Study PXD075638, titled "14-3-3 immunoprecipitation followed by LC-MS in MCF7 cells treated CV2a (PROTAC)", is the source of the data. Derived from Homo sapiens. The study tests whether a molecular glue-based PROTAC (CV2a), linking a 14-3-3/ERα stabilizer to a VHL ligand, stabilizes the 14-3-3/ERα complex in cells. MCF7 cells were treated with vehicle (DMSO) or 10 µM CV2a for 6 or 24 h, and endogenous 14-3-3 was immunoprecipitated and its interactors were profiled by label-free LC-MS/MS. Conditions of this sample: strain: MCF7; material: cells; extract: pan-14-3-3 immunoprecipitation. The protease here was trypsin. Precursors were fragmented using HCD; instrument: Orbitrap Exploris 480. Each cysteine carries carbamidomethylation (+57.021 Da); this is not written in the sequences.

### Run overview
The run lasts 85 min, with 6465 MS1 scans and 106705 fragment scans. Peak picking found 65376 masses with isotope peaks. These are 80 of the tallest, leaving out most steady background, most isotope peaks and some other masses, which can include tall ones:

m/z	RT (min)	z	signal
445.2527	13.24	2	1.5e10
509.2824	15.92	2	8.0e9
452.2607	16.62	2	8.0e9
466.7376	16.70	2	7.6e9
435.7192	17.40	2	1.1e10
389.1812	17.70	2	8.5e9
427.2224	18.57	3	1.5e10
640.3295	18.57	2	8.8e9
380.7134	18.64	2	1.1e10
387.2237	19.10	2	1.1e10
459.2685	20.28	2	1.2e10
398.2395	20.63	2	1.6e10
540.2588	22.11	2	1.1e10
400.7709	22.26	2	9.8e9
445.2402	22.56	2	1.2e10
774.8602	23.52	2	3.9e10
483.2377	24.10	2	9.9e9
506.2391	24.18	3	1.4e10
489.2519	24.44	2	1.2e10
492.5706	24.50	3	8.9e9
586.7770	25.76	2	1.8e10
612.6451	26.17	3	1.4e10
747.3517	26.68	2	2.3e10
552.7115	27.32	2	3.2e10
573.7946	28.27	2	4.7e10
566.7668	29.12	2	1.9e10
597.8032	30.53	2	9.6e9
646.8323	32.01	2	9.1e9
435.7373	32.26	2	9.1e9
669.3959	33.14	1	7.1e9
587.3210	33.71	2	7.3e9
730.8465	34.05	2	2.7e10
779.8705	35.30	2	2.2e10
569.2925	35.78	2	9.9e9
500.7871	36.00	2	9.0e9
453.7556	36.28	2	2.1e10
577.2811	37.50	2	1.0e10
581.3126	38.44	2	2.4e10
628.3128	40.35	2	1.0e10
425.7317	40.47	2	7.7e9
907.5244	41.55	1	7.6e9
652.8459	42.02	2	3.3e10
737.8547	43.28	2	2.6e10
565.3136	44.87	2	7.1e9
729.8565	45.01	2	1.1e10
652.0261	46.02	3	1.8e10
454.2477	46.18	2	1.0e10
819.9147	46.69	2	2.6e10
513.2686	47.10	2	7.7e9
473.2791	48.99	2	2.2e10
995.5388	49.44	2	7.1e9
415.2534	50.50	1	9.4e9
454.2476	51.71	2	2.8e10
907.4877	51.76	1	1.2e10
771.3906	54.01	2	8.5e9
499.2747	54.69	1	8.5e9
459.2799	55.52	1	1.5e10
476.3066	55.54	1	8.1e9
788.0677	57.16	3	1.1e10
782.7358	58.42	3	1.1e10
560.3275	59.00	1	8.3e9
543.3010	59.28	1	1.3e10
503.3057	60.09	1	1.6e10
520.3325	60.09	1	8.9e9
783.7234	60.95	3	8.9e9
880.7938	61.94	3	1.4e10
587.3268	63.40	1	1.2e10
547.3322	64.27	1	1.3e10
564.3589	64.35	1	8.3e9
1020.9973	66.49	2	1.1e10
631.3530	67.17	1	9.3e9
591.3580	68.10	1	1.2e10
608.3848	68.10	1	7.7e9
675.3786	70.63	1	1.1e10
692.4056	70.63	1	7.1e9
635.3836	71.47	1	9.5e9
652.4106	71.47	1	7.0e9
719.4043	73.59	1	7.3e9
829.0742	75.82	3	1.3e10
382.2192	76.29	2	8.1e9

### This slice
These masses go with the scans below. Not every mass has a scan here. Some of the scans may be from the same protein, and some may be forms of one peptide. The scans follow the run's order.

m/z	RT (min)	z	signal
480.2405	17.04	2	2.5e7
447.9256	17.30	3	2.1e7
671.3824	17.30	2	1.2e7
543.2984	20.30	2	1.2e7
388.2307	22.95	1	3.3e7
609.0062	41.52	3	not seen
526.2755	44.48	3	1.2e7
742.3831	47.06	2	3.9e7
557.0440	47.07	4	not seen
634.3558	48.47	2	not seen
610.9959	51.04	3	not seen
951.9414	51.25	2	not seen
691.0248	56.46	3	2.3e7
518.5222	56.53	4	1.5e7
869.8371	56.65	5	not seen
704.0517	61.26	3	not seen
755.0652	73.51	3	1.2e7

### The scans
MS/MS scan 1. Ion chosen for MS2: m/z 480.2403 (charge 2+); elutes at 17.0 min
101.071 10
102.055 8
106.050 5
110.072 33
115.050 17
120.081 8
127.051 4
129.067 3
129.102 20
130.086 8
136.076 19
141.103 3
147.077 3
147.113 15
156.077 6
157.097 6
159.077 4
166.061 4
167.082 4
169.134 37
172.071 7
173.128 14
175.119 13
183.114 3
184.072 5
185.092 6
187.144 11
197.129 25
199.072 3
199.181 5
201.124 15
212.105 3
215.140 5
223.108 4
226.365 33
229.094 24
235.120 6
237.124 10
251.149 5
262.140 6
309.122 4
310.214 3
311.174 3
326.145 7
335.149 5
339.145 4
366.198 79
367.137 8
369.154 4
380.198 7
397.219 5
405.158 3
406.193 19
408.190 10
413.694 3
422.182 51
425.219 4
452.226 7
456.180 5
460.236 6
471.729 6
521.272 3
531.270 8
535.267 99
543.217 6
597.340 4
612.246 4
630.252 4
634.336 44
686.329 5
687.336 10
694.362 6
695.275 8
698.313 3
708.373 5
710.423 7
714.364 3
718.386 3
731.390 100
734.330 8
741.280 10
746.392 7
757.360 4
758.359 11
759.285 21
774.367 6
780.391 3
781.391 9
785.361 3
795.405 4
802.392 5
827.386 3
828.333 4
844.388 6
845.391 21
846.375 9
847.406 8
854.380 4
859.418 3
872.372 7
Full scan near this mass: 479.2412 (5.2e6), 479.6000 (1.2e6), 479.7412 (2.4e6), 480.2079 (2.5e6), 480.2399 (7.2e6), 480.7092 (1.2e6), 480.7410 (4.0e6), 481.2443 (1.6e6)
Fragment matches: y1 at 175.119 | y2 at 335.149 | y3 at 422.182 | y4 at 535.267 | y5 at 634.336 | y6 at 731.390 | y6++ at 366.198 | b2 at 115.050 | b3 at 229.094 | b4 at 326.145 | b5 at 425.219 | b8 at 785.361 | y3-NH3 at 405.158 | y6-NH3 at 714.364 | b4-NH3 at 309.122 | b5-NH3 at 408.190 | b6-NH3 at 521.272 | a5 at 397.219 | parent-NH3++ at 471.729 | PV-CO internal at 169.134 | GN internal at 172.071 | IS-CO internal at 173.128 | IS-H2O internal at 183.114 | PV internal at 197.129 | IS internal at 201.124 | NP internal at 212.105 | PVI internal at 310.214 | NPV internal at 311.174
First choice: GGNPVISCR - 0.99
From: SH2 domain-containing protein 3A (SH2D3A, Q9BRG2)

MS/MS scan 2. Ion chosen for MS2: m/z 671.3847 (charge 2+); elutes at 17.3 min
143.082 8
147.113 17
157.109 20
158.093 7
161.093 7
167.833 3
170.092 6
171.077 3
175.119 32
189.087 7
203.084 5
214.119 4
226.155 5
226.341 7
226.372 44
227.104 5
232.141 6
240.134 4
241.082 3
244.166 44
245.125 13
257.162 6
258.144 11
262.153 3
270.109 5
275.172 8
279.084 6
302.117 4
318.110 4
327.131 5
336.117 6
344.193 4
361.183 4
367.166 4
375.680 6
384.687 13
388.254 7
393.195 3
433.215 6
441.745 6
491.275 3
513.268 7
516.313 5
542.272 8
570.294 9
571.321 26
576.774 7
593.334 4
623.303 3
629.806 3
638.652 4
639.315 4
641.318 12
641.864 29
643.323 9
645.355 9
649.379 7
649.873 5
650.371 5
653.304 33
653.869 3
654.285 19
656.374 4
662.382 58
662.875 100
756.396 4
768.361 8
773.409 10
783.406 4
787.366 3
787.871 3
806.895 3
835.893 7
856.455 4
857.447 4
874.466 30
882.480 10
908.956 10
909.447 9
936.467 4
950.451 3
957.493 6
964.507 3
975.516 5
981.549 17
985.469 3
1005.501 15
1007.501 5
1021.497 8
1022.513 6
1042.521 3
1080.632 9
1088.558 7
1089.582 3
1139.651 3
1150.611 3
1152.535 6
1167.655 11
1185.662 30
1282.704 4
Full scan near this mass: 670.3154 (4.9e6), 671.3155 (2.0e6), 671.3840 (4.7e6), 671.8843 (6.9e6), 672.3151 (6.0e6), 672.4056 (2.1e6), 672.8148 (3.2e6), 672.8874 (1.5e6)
Fragment matches: y1 at 175.119 | y2 at 262.153 | y10 at 975.516 | y12 at 1185.662 | y12++ at 593.334 | b9 at 882.480 | b9++ at 441.745 | b10 at 981.549 | b10++ at 491.275 | b12 at 1167.655 | y1-H2O at 157.109 | y1-NH3 at 158.093 | y2-NH3 at 245.125 | y3-NH3 at 344.193 | y6-NH3 at 571.321 | a12 at 1139.651 | parent-H2O++ at 662.382 | parent-NH3++ at 662.875
First choice: RPLSQATGAVVSR - 0.99
From: SH2 domain-containing protein 3A (SH2D3A, Q9BRG2)

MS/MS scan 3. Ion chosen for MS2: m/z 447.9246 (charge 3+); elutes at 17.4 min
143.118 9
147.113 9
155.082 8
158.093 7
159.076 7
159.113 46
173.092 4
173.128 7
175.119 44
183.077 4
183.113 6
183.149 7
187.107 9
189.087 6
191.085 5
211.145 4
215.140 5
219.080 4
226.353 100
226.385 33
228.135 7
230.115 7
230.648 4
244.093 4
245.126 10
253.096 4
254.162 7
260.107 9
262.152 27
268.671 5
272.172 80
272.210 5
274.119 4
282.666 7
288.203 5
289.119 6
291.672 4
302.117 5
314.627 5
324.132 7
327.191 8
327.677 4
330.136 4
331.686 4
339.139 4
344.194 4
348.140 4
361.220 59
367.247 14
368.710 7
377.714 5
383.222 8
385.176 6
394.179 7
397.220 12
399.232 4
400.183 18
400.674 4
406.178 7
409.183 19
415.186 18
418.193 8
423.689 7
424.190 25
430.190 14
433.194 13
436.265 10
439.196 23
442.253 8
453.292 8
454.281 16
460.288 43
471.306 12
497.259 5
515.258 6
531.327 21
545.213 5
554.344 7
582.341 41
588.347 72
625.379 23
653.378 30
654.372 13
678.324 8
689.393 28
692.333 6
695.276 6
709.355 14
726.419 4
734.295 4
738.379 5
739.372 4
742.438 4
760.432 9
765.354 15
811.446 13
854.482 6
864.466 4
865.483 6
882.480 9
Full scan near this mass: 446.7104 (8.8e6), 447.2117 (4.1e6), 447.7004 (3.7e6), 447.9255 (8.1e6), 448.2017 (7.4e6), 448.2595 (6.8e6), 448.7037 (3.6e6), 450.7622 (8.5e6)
The same neutral mass as scan 2, in a different charge state and at about the same time. Recurring here: scan 2's b9, y1 and y2.
Fragment matches: y1 at 175.119 | y2 at 262.152 | y3 at 361.220 | y4 at 460.288 | y4++ at 230.648 | y5 at 531.327 | y6 at 588.347 | y7 at 689.393 | y8 at 760.432 | b2 at 254.162 | b3 at 367.247 | b4 at 454.281 | b5 at 582.341 | b5++ at 291.672 | b6 at 653.378 | b6++ at 327.191 | b7++ at 377.714 | b8 at 811.446 | b9 at 882.480 | y1-NH3 at 158.093 | y2-NH3 at 245.126 | y3-NH3 at 344.194 | b4-H2O at 436.265 | b5-H2O++ at 282.666 | b7-H2O++ at 368.710 | b8-H2O++ at 397.220 | b9-H2O at 864.466 | a5 at 554.344 | a6 at 625.379 | a9 at 854.482 | parent-NH3+++ at 442.253 | GAV internal at 228.135 | ATG internal at 230.115
First choice: RPLSQATGAVVSR - 0.99
From: SH2 domain-containing protein 3A (SH2D3A, Q9BRG2)

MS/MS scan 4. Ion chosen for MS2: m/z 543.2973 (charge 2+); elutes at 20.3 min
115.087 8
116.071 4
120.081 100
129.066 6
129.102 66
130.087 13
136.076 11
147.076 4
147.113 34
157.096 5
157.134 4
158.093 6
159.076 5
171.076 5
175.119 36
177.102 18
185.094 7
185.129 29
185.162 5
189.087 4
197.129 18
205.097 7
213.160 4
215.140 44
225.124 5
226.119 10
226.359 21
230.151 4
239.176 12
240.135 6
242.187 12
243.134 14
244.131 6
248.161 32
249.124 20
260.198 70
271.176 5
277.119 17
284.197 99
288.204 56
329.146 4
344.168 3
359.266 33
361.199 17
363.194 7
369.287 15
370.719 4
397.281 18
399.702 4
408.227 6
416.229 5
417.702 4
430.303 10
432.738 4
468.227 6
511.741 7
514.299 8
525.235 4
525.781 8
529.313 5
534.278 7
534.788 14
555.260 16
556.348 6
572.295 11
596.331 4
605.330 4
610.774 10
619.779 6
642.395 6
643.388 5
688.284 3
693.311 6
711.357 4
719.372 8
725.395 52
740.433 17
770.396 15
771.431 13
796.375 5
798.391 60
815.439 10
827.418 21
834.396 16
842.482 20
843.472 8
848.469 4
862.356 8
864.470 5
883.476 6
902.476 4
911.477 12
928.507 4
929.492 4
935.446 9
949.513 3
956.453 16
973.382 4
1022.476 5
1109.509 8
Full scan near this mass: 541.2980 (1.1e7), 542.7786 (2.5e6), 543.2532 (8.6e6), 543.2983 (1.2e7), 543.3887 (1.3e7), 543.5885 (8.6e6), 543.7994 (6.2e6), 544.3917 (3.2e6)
Fragment matches: y1 at 175.119 | y2 at 288.204 | y4 at 514.299 | y6 at 725.395 | b2 at 205.097 | b3 at 361.199 | b5 at 572.295 | b7 at 798.391 | b7++ at 399.702 | b8 at 911.477 | y1-NH3 at 158.093 | y2-NH3 at 271.176 | y7-NH3 at 864.470 | y7-NH3++ at 432.738 | a2 at 177.102 | a7 at 770.396 | a8 at 883.476 | parent-NH3++ at 534.788 | immonium F at 120.081
First choice: GFRPNPELR - 0.95
From: SH2 domain-containing protein 3A (SH2D3A, Q9BRG2)

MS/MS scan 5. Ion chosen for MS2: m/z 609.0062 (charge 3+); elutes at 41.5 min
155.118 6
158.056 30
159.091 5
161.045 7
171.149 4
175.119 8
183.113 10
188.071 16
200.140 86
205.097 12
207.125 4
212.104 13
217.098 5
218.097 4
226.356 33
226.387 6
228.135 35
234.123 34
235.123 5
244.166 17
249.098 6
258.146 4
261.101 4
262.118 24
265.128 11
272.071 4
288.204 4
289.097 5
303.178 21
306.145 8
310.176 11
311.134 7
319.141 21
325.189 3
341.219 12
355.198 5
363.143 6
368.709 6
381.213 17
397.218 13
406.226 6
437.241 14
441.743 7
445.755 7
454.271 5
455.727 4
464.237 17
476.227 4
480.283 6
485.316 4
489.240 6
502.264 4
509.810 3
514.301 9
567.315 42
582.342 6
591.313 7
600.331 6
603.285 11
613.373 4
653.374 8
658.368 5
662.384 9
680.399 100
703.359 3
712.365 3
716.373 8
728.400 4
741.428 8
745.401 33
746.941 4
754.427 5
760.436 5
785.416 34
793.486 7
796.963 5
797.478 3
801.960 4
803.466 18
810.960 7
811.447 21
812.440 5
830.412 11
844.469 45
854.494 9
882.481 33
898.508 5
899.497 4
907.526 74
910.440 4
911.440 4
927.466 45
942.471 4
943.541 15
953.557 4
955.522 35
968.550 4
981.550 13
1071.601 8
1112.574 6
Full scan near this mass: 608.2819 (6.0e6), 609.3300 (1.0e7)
Relative to scan 2, the neutral mass is about 483.24 Da heavier. Recurring here: that scan's b9, b9++ and b10. Shifted by that mass: that scan's y1 to 658.368 (y5 here), y2 to 745.401 (y6 here).
Fragment matches: y1 at 205.097 | y2 at 306.145 | y4 at 502.264 | y5 at 658.368 | y6 at 745.401 | y7 at 844.469 | y8 at 943.541 | y10 at 1071.601 | b4 at 454.271 | b5 at 582.342 | b6 at 653.374 | b7 at 754.427 | b8 at 811.447 | b8++ at 406.226 | b9 at 882.481 | b9++ at 441.743 | b10 at 981.550 | b13++ at 662.384 | b15++ at 760.436 | b16++ at 810.960 | b3-H2O++ at 175.119 | b7-H2O++ at 368.709 | b8-H2O++ at 397.218 | b16-H2O++ at 801.960 | a10 at 953.557 | GAV internal at 228.135 | immonium W at 159.091
First choice: RPLSQATGAVVSRPVTW - 0.99
From: SH2 domain-containing protein 3A (SH2D3A, Q9BRG2)

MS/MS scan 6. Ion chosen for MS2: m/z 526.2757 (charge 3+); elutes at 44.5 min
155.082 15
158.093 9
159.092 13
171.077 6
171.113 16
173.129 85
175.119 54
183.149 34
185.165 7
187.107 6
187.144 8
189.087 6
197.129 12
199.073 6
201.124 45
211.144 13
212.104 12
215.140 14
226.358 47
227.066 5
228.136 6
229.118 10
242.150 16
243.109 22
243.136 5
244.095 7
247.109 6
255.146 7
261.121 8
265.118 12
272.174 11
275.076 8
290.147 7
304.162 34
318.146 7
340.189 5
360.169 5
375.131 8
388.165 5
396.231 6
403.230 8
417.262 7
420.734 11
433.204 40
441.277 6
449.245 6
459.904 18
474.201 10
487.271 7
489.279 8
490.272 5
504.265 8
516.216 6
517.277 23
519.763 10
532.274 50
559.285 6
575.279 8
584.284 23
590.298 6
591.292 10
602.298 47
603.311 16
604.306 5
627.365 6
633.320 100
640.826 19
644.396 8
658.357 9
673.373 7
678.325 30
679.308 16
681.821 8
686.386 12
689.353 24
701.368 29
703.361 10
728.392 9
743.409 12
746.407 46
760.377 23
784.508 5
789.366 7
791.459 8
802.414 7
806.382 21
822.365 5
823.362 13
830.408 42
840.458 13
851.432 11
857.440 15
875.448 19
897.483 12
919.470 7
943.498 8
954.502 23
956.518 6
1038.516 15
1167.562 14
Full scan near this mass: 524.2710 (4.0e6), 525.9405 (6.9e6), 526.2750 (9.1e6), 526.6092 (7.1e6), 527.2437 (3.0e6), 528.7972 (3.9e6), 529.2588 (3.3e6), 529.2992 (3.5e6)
Fragment matches: y1 at 175.119 | y2 at 272.174 | y4 at 504.265 | y5 at 591.292 | y6 at 678.325 | y7 at 806.382 | y8 at 919.470 | y10++ at 590.298 | b2 at 171.113 | b3 at 242.150 | b7 at 658.357 | y1-NH3 at 158.093 | y2-NH3 at 255.146 | y7-NH3 at 789.366
First choice: VAAVGPYIQSSTMPR - 0.90
From: Apoptosis-stimulating of p53 protein 2 (TP53BP2, Q13625)
Further peaks fit a co-eluting peptide: KVAGMDVELTVEER/3 at m/z 525.94, with y2 at 304.162 | y3 at 433.204 | b5 at 487.271 | y4 at 532.274 | b6 at 602.298 | y5 at 633.320 | b7 at 701.368 | y6 at 746.407 | b8 at 830.408 | y7 at 875.448 | b9 at 943.498

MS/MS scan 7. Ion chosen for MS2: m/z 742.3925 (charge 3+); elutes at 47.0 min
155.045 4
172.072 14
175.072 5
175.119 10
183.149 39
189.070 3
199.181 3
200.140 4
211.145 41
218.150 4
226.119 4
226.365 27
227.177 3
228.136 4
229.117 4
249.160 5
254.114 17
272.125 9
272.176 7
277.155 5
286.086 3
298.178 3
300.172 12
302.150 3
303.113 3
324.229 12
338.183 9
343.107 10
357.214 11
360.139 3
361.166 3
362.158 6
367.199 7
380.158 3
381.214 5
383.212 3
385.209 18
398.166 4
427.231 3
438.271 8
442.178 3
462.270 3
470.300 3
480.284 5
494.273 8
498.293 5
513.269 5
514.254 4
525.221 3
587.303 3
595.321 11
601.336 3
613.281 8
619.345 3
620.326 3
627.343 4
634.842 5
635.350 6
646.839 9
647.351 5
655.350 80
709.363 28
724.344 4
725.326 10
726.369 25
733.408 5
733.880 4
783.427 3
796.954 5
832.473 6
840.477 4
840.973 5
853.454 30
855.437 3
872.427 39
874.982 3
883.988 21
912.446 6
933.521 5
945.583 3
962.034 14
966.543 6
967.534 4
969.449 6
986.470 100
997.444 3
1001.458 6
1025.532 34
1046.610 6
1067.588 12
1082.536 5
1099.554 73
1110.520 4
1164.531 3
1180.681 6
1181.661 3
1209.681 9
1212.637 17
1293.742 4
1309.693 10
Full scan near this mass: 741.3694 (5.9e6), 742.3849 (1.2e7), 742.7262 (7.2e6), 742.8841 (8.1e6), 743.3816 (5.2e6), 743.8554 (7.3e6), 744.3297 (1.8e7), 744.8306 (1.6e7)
Fragment matches: y1 at 175.119 | y5 at 619.345 | y7 at 853.454 | y7++ at 427.231 | y8 at 966.543 | y9 at 1067.588 | y10 at 1180.681 | y11 at 1293.742 | y14++ at 796.954 | y15++ at 840.477 | y16++ at 883.988 | y17++ at 933.521 | y18++ at 962.034 | b2 at 172.072 | b3 at 303.113 | b4 at 360.139 | y16-H2O++ at 874.982 | b2-NH3 at 155.045 | b3-NH3 at 286.086 | b4-NH3 at 343.107 | b5-NH3 at 442.178 | y15++ 13C at 840.973
First choice: GNMGVSSGLELLTLPHGHHLR - 0.99
From: SH2 domain-containing protein 3A (SH2D3A, Q9BRG2)
Further peaks fit a co-eluting peptide: SSPLLNYNTGVYR/2 at m/z 742.38, with b2 at 175.072 | b3 at 272.125 | y2 at 338.183 | b4 at 385.209 | y4 at 494.273 | b5 at 498.293 | y5 at 595.321 | y6 at 709.363 | y7 at 872.427 | y8 at 986.470 | y9 at 1099.554 | y10 at 1212.637 | y11 at 1309.693

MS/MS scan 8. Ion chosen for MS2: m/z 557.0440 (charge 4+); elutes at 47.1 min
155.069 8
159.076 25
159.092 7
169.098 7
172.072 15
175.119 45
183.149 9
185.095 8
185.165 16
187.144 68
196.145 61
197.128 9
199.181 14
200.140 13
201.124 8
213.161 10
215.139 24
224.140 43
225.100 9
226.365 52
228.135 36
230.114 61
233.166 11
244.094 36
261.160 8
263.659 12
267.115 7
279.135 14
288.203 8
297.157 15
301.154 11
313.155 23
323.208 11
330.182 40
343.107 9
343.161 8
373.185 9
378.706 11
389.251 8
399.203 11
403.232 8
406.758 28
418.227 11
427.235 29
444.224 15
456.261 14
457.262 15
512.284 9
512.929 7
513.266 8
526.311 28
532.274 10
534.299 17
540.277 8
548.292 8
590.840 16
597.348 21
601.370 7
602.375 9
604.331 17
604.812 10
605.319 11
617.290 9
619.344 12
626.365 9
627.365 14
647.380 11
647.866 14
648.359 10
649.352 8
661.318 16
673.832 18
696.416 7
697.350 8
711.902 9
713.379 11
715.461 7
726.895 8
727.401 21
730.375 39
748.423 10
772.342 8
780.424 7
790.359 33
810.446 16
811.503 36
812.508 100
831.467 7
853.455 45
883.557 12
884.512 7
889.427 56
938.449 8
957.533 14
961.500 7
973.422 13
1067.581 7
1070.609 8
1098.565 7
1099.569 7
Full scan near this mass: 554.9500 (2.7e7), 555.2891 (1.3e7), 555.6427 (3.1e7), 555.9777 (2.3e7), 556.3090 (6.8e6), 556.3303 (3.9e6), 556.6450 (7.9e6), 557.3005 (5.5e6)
Same neutral mass as scan 7, in a different charge state and at about the same time. Recurring here: scan 7's b2, y1, y5, y7, y7++ and y9.
Fragment matches: y1 at 175.119 | y2 at 288.203 | y5 at 619.344 | y6++ at 378.706 | y7 at 853.455 | y7++ at 427.235 | y9 at 1067.581 | y9++ at 534.299 | y10++ at 590.840 | y11++ at 647.380 | y12++ at 711.902 | b2 at 172.072 | y15-H2O++ at 831.467 | b4-NH3 at 343.107
First choice: GNMGVSSGLELLTLPHGHHLR - 0.90
From: SH2 domain-containing protein 3A (SH2D3A, Q9BRG2)
Further peaks fit a co-eluting peptide: TGAAPIIDVVR/2 at m/z 556.33, with b2 at 159.076 | b3 at 230.114 | b4 at 301.154 | y5 at 601.370 | y7 at 811.503

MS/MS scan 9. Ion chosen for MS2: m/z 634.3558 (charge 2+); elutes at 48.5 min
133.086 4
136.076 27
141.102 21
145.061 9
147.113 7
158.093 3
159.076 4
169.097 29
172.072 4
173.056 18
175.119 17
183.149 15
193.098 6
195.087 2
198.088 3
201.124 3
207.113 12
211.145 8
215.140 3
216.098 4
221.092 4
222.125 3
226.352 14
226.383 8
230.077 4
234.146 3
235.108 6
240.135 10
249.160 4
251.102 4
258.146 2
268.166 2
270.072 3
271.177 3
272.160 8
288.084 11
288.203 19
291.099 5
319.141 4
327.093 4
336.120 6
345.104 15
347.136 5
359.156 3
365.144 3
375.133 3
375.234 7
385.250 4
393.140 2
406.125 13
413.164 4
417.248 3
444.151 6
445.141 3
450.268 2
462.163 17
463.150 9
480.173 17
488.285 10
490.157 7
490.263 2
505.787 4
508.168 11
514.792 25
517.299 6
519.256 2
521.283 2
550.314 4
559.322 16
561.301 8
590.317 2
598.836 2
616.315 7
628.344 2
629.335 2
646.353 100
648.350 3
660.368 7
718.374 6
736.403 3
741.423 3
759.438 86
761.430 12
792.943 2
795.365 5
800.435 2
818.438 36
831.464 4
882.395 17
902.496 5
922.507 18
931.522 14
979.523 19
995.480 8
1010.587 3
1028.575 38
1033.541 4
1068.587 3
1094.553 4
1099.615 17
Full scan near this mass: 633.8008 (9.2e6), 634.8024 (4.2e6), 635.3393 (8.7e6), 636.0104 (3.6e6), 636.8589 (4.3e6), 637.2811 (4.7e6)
Fragment matches: y1 at 175.119 | y2 at 288.203 | y3 at 375.234 | y4 at 490.263 | y5 at 561.301 | y6 at 660.368 | y8 at 818.438 | y9 at 931.522 | y10 at 1028.575 | y10++ at 514.792 | y11 at 1099.615 | y11++ at 550.314 | y12++ at 598.836 | b2 at 169.097 | b3 at 240.135 | b5 at 450.268 | y1-NH3 at 158.093 | y2-NH3 at 271.177 | y8-H2O at 800.435 | y10-H2O++ at 505.787 | b3-H2O at 222.125 | a2 at 141.102 | GTV internal at 258.146 | PLG internal at 268.166 | LGT internal at 272.160
First choice: APAPLGTVADSLR - 0.99
From: SH2 domain-containing protein 3A (SH2D3A, Q9BRG2)

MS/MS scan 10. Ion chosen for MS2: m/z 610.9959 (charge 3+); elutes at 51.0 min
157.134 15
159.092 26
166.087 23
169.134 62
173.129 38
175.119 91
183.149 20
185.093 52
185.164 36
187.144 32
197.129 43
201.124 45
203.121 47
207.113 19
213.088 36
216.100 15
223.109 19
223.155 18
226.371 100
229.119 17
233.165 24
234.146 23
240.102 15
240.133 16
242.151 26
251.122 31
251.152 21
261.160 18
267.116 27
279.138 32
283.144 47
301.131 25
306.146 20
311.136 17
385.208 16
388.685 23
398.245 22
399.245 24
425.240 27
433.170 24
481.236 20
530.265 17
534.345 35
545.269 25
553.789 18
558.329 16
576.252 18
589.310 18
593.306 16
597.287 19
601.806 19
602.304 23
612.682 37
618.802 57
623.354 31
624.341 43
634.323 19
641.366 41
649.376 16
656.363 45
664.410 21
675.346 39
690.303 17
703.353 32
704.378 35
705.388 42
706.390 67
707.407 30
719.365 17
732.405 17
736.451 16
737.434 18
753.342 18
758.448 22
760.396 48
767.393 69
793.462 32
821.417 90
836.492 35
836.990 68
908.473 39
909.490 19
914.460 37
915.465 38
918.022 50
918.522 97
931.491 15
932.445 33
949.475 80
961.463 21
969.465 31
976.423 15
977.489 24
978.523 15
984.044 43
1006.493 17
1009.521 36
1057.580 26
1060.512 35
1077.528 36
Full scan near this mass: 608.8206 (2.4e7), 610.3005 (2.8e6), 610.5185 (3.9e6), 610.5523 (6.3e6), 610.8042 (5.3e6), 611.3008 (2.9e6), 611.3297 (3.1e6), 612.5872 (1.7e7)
Fragment matches: y1 at 175.119 | y4 at 534.345 | y5 at 649.376 | y6 at 706.390 | y7 at 821.417 | y8 at 949.475 | y9 at 1077.528 | b6 at 641.366 | y8-NH3 at 932.445 | y9-NH3 at 1060.512 | y9-H2O++ at 530.265 | b2-NH3 at 240.133 | b6-H2O at 623.354 | b6-NH3 at 624.341 | b7-NH3 at 737.434 | AEAL internal at 385.208
First choice: QKAEALLQQN[+0.9840]GDFLVR - 0.99
From: SH2 domain-containing protein 3A (SH2D3A, Q9BRG2)

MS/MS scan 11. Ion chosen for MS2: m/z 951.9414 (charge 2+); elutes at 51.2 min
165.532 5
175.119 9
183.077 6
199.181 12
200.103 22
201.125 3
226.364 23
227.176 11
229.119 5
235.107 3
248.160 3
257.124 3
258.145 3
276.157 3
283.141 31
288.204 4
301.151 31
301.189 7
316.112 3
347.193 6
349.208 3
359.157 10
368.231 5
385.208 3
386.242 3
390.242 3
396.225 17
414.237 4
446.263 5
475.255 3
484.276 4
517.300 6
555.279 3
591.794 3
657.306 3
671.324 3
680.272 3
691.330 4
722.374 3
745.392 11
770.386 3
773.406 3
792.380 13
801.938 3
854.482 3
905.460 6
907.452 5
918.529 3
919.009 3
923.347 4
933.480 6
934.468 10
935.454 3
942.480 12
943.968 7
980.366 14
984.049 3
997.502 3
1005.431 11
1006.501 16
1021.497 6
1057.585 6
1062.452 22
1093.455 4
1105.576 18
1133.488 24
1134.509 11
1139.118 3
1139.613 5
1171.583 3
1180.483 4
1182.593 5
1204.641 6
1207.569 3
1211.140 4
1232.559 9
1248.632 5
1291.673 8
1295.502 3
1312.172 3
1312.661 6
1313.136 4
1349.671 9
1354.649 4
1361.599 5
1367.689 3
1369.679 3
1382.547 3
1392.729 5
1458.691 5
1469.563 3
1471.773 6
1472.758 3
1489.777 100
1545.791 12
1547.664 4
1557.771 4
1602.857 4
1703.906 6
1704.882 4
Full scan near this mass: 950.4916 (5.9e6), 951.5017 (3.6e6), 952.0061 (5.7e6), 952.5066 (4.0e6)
Fragment matches: y1 at 175.119 | y5 at 680.272 | y8 at 1005.431 | y9 at 1062.452 | y10 at 1133.488 | y11 at 1232.559 | y12 at 1361.599 | y14 at 1547.664 | b2 at 227.176 | b6 at 671.324 | b7 at 770.386 | a2 at 199.181
First choice: LLEGEEVAGPLDESCER - 0.99
From: SH2 domain-containing protein 3A (SH2D3A, Q9BRG2)
Further peaks fit a co-eluting peptide: KDDPVTNLNNAFEVAEK/2 at m/z 952.47, with y2 at 276.157 | y3 at 347.193 | b3 at 359.157 | y4 at 446.263 | b5 at 555.279 | y6 at 722.374 | y8 at 907.452 | y9 at 1021.497 | y12 at 1349.671 | b13 at 1458.691 | y14 at 1545.791

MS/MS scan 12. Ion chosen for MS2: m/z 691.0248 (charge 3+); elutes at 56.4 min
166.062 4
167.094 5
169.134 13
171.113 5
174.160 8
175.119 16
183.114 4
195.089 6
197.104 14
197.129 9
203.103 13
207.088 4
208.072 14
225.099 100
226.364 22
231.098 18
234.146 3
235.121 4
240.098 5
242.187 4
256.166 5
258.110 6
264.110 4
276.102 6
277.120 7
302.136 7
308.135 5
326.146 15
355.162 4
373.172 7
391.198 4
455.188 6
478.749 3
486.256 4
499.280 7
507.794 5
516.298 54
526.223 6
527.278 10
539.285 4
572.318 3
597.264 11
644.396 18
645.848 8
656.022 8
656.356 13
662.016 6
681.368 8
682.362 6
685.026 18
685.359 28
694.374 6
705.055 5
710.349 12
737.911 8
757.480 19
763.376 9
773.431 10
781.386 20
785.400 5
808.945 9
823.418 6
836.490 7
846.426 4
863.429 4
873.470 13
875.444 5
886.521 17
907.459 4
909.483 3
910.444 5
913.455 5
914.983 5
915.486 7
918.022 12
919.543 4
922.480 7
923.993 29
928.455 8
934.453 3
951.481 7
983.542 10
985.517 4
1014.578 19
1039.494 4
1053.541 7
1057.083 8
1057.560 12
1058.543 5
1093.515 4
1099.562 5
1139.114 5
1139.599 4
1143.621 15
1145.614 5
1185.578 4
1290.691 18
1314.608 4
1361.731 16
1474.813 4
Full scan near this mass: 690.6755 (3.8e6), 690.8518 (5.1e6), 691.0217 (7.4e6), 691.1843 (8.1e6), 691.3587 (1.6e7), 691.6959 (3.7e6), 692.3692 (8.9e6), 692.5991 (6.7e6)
Fragment matches: y1 at 175.119 | y4 at 516.298 | y5 at 644.396 | y6 at 757.480 | y7 at 886.521 | y8 at 1014.578 | y8++ at 507.794 | y9 at 1143.621 | y9++ at 572.318 | y10 at 1290.691 | y10++ at 645.848 | y11 at 1361.731 | y11++ at 681.368 | y12 at 1474.813 | y12++ at 737.911 | y13++ at 773.431 | y14++ at 808.945 | y15++ at 873.470 | y16++ at 923.993 | y17+++ at 662.016 | b2 at 225.099 | b3 at 326.146 | b4 at 455.188 | b5 at 526.223 | b6 at 597.264 | b7 at 710.349 | b8 at 781.386 | b8++ at 391.198 | b9 at 928.455 | b12 at 1314.608 | y16-H2O++ at 914.983 | y16-NH3++ at 915.486 | b2-H2O at 207.088 | b3-H2O at 308.135 | b8-H2O at 763.376 | b9-H2O at 910.444 | b10-H2O at 1039.494 | a2 at 197.104 | parent-H2O+++ at 685.026 | parent-NH3+++ at 685.359 | TE-CO internal at 203.103 | TE internal at 231.098 | EQ-H2O internal at 240.098 | LK internal at 242.187 | AAL internal at 256.166 | EQ internal at 258.110 | FE internal at 277.120 | TEA internal at 302.136 | TEAA internal at 373.172
First choice: SHTEAALAFEQELKPLMR - 0.99
From: SH2 domain-containing protein 3A (SH2D3A, Q9BRG2)

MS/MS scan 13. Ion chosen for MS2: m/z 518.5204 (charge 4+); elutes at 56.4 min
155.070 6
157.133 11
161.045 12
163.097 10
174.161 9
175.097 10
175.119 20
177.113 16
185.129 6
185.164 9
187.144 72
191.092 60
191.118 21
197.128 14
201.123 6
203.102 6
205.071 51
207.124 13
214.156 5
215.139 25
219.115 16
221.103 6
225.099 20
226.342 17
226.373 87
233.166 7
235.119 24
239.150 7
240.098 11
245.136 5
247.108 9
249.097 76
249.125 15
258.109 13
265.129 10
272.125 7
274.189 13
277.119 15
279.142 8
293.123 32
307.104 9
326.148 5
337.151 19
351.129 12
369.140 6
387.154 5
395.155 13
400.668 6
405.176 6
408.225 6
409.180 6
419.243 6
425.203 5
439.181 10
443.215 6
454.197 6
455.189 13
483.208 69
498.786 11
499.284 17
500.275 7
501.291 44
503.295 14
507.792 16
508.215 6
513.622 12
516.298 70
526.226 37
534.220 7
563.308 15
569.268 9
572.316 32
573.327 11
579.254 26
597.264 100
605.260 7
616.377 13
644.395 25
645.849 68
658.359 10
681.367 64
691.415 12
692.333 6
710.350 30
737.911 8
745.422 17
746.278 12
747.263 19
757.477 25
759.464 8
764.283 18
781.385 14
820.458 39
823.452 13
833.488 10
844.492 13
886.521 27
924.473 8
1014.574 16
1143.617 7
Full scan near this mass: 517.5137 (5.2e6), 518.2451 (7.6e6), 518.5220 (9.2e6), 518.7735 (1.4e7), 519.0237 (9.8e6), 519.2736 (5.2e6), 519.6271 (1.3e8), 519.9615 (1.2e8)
The same neutral mass as scan 12, in a different charge state and at about the same time. Shared peaks include scan 12's y7, y8, y8++, y9, y9++, y10++, y11++ and y12++.
Fragment matches: y1 at 175.119 | y3 at 419.243 | y4 at 516.298 | y5 at 644.395 | y6 at 757.477 | y7 at 886.521 | y8 at 1014.574 | y8++ at 507.792 | y9 at 1143.617 | y9++ at 572.316 | y10++ at 645.849 | y11++ at 681.367 | y12++ at 737.911 | b2 at 225.099 | b3 at 326.148 | b4 at 455.189 | b5 at 526.226 | b6 at 597.264 | b7 at 710.350 | b8 at 781.385 | y8-H2O++ at 498.786 | y8-NH3++ at 499.284 | y9-H2O++ at 563.308 | b5-H2O at 508.215 | b6-H2O at 579.254 | b7-H2O at 692.333 | a6 at 569.268 | EAA internal at 272.125 | EQE-H2O internal at 369.140 | EQE internal at 387.154 | FEQ internal at 405.176 | FEQE internal at 534.220
First choice: SHTEAALAFEQELKPLMR - 0.99
From: SH2 domain-containing protein 3A (SH2D3A, Q9BRG2)

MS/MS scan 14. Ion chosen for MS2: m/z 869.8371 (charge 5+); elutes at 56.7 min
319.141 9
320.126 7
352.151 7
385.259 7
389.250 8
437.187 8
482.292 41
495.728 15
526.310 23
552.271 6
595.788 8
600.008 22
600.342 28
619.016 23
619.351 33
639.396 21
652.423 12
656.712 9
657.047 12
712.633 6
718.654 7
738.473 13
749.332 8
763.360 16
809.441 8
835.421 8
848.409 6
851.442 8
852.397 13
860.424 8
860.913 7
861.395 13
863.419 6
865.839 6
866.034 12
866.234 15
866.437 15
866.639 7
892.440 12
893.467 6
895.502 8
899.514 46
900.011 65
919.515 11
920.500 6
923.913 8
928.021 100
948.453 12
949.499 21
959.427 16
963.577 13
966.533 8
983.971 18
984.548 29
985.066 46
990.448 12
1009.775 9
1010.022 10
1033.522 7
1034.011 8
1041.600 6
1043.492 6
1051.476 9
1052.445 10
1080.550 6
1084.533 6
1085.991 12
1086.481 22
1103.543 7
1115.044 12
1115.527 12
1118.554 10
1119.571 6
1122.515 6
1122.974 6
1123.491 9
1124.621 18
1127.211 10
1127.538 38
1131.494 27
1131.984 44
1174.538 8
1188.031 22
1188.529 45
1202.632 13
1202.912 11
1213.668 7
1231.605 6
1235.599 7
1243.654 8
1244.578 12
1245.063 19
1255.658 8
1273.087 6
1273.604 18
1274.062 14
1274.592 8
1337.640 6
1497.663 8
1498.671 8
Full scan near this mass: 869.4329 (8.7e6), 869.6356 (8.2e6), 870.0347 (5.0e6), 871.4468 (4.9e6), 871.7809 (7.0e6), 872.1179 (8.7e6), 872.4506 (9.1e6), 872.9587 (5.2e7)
Fragment matches: y3 at 389.250 | y4 at 526.310 | y5 at 639.396 | y6 at 738.473 | y8 at 963.577 | y8++ at 482.292 | y15++ at 899.514 | y15+++ at 600.008 | y16++ at 928.021 | y16+++ at 619.016 | y17++ at 984.548 | y17+++ at 656.712 | y28+++ at 1080.550 | b7 at 861.395 | b8 at 990.448 | b8++ at 495.728 | b9 at 1103.543 | b9++ at 552.271 | b10++ at 595.788 | b11 at 1337.640 | b12 at 1497.663 | b12++ at 749.332 | b15++ at 923.913 | b16++ at 959.427 | b18++ at 1051.476 | b19++ at 1131.494 | b20++ at 1188.031 | b21++ at 1244.578 | b22++ at 1273.087 | b29+++ at 1127.211 | y16-NH3++ at 919.515 | b19-NH3++ at 1122.974 | parent-NH3^5 at 865.839 | y15+++ 13C at 600.342 | y16+++ 13C at 619.351 | y17+++ 13C at 657.047 | parent-NH3^5 13C at 866.034 | parent-NH3^5 13C2 at 866.234 | parent-NH3^5 13C3 at 866.437 | y15++ 13C at 900.011 | b29+++ 13C at 1127.538 | b20++ 13C at 1188.529 | b12 13C at 1498.671
First choice: CFTRPQAEISFCPHDAPSCLLGPQNRPLEPQVLHTLR at M+3 - 0.95
From: SH2 domain-containing protein 3A (SH2D3A, Q9BRG2)

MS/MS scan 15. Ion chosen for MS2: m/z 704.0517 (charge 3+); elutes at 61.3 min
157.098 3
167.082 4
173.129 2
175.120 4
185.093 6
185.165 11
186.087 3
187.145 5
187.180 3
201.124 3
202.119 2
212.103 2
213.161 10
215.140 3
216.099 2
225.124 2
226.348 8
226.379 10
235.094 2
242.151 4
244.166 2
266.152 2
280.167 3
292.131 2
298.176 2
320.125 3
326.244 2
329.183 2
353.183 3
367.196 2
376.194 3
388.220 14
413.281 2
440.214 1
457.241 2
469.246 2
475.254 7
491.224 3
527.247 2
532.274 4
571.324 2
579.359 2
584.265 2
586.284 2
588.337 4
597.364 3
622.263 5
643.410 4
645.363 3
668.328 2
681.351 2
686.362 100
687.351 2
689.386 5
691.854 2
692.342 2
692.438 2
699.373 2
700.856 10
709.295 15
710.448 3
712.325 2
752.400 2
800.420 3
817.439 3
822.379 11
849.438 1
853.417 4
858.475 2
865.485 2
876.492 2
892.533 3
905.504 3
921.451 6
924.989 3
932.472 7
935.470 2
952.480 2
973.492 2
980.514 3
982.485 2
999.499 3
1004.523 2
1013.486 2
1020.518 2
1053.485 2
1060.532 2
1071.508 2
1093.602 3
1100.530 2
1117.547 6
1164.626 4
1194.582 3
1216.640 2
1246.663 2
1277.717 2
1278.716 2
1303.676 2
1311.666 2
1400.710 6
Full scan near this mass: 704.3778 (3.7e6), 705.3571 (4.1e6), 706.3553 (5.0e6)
Fragment matches: y4 at 388.220 | y5 at 475.254 | y6 at 588.337 | y7 at 689.386 | y8 at 817.439 | y9 at 932.472 | y10 at 1060.532 | y11 at 1117.547 | y14 at 1400.710 | y14++ at 700.856 | y17++ at 849.438 | b2 at 213.161 | b3 at 326.244 | b4 at 413.281 | b6 at 597.364 | b7 at 710.448 | y5-H2O at 457.241 | y8-NH3 at 800.420 | y11-NH3 at 1100.530 | y14-H2O++ at 691.854 | y14-NH3++ at 692.342 | b6-H2O at 579.359 | b7-H2O at 692.438 | a2 at 185.165 | LSP-H2O internal at 280.167 | LSP internal at 298.176 | PSVGQ internal at 469.246 | PSVGQD internal at 584.265
First choice: VLLSPSIPSVGQDQTLSPGSK - 0.99
From: Apoptosis-stimulating of p53 protein 2 (TP53BP2, Q13625)
Further peaks fit a co-eluting peptide: ELQSQISDTSVVLSMDNSR/3 at m/z 703.68, with y1 at 175.120 | y3 at 376.194 | y4 at 491.224 | b5 at 586.284 | y5 at 622.263 | b6 at 699.373 | y6 at 709.295 | y7 at 822.379 | y8 at 921.451 | y9 at 1020.518

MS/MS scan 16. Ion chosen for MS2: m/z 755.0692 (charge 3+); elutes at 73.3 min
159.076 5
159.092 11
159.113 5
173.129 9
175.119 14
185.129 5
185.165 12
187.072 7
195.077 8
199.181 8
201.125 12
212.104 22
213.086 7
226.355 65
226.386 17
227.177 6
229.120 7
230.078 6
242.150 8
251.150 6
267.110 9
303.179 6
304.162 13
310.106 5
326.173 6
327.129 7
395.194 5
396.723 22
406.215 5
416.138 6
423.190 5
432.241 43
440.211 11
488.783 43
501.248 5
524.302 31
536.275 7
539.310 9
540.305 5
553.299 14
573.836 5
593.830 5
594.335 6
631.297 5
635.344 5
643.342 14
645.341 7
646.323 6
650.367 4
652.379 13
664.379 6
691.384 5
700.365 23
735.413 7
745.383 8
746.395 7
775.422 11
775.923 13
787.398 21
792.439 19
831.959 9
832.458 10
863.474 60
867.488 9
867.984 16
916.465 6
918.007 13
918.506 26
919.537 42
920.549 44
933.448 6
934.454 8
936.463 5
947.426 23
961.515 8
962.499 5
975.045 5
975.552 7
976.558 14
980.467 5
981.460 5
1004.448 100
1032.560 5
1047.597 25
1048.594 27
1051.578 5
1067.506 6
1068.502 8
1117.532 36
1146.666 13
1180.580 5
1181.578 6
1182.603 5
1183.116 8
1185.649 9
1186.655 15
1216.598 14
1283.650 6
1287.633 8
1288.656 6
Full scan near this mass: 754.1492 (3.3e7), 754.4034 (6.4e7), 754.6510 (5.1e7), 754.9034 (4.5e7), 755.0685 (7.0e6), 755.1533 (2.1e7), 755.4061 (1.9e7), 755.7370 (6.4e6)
Fragment matches: y1 at 175.119 | y2 at 304.162 | y5 at 643.342 | y6 at 700.365 | y7 at 787.398 | y8 at 947.426 | y9 at 1004.448 | y10 at 1117.532 | y11 at 1216.598 | y12 at 1287.633 | b6 at 664.379 | b7 at 735.413 | b8 at 792.439 | b8++ at 396.723 | b9 at 863.474 | b9++ at 432.241 | b10 at 976.558 | b10++ at 488.783 | b11 at 1047.597 | b11++ at 524.302 | b12 at 1146.666 | b12++ at 573.836 | LA internal at 185.129 | LAG internal at 242.150 | b11 13C at 1048.594
First choice: HQTLALAGALAVLGCSGPLEER - 0.99
From: SH2 domain-containing protein 3A (SH2D3A, Q9BRG2)

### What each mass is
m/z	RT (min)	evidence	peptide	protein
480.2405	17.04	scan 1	GGNPVISCR	SH2D3A
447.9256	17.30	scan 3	RPLSQATGAVVSR	SH2D3A
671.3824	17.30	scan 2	RPLSQATGAVVSR	SH2D3A
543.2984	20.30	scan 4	GFRPNPELR	SH2D3A
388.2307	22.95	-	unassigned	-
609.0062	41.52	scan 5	RPLSQATGAVVSRPVTW	SH2D3A
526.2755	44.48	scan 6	VAAVGPYIQSSTMPR	TP53BP2
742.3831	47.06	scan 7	GNMGVSSGLELLTLPHGHHLR	SH2D3A
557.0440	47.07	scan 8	GNMGVSSGLELLTLPHGHHLR	SH2D3A
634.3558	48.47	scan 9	APAPLGTVADSLR	SH2D3A
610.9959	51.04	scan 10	QKAEALLQQN[+0.9840]GDFLVR	SH2D3A
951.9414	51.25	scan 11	LLEGEEVAGPLDESCER	SH2D3A
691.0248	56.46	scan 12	SHTEAALAFEQELKPLMR	SH2D3A
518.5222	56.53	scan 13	SHTEAALAFEQELKPLMR	SH2D3A
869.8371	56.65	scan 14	CFTRPQAEISFCPHDAPSCLLGPQNRPLEPQVLHTLR at M+3	SH2D3A
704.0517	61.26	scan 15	VLLSPSIPSVGQDQTLSPGSK	TP53BP2
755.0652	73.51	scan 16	HQTLALAGALAVLGCSGPLEER	SH2D3A

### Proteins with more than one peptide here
- Scans 1, 2, 3, 4, 5, 7, 8, 9, 10, 11, 12, 13, 14 and 16: 11 peptides of SH2 domain-containing protein 3A (SH2D3A, Q9BRG2). These scans cover residues 23-38, 44-52, 100-116, 187-199, 270-306, 340-360, 367-388, 438-455, 480-496 and 524-532 of its 576 residues.
- Scans 6 and 15: 2 peptides of Apoptosis-stimulating of p53 protein 2 (TP53BP2, Q13625). These scans cover residues 344-358 and 553-573 of its 1128 residues.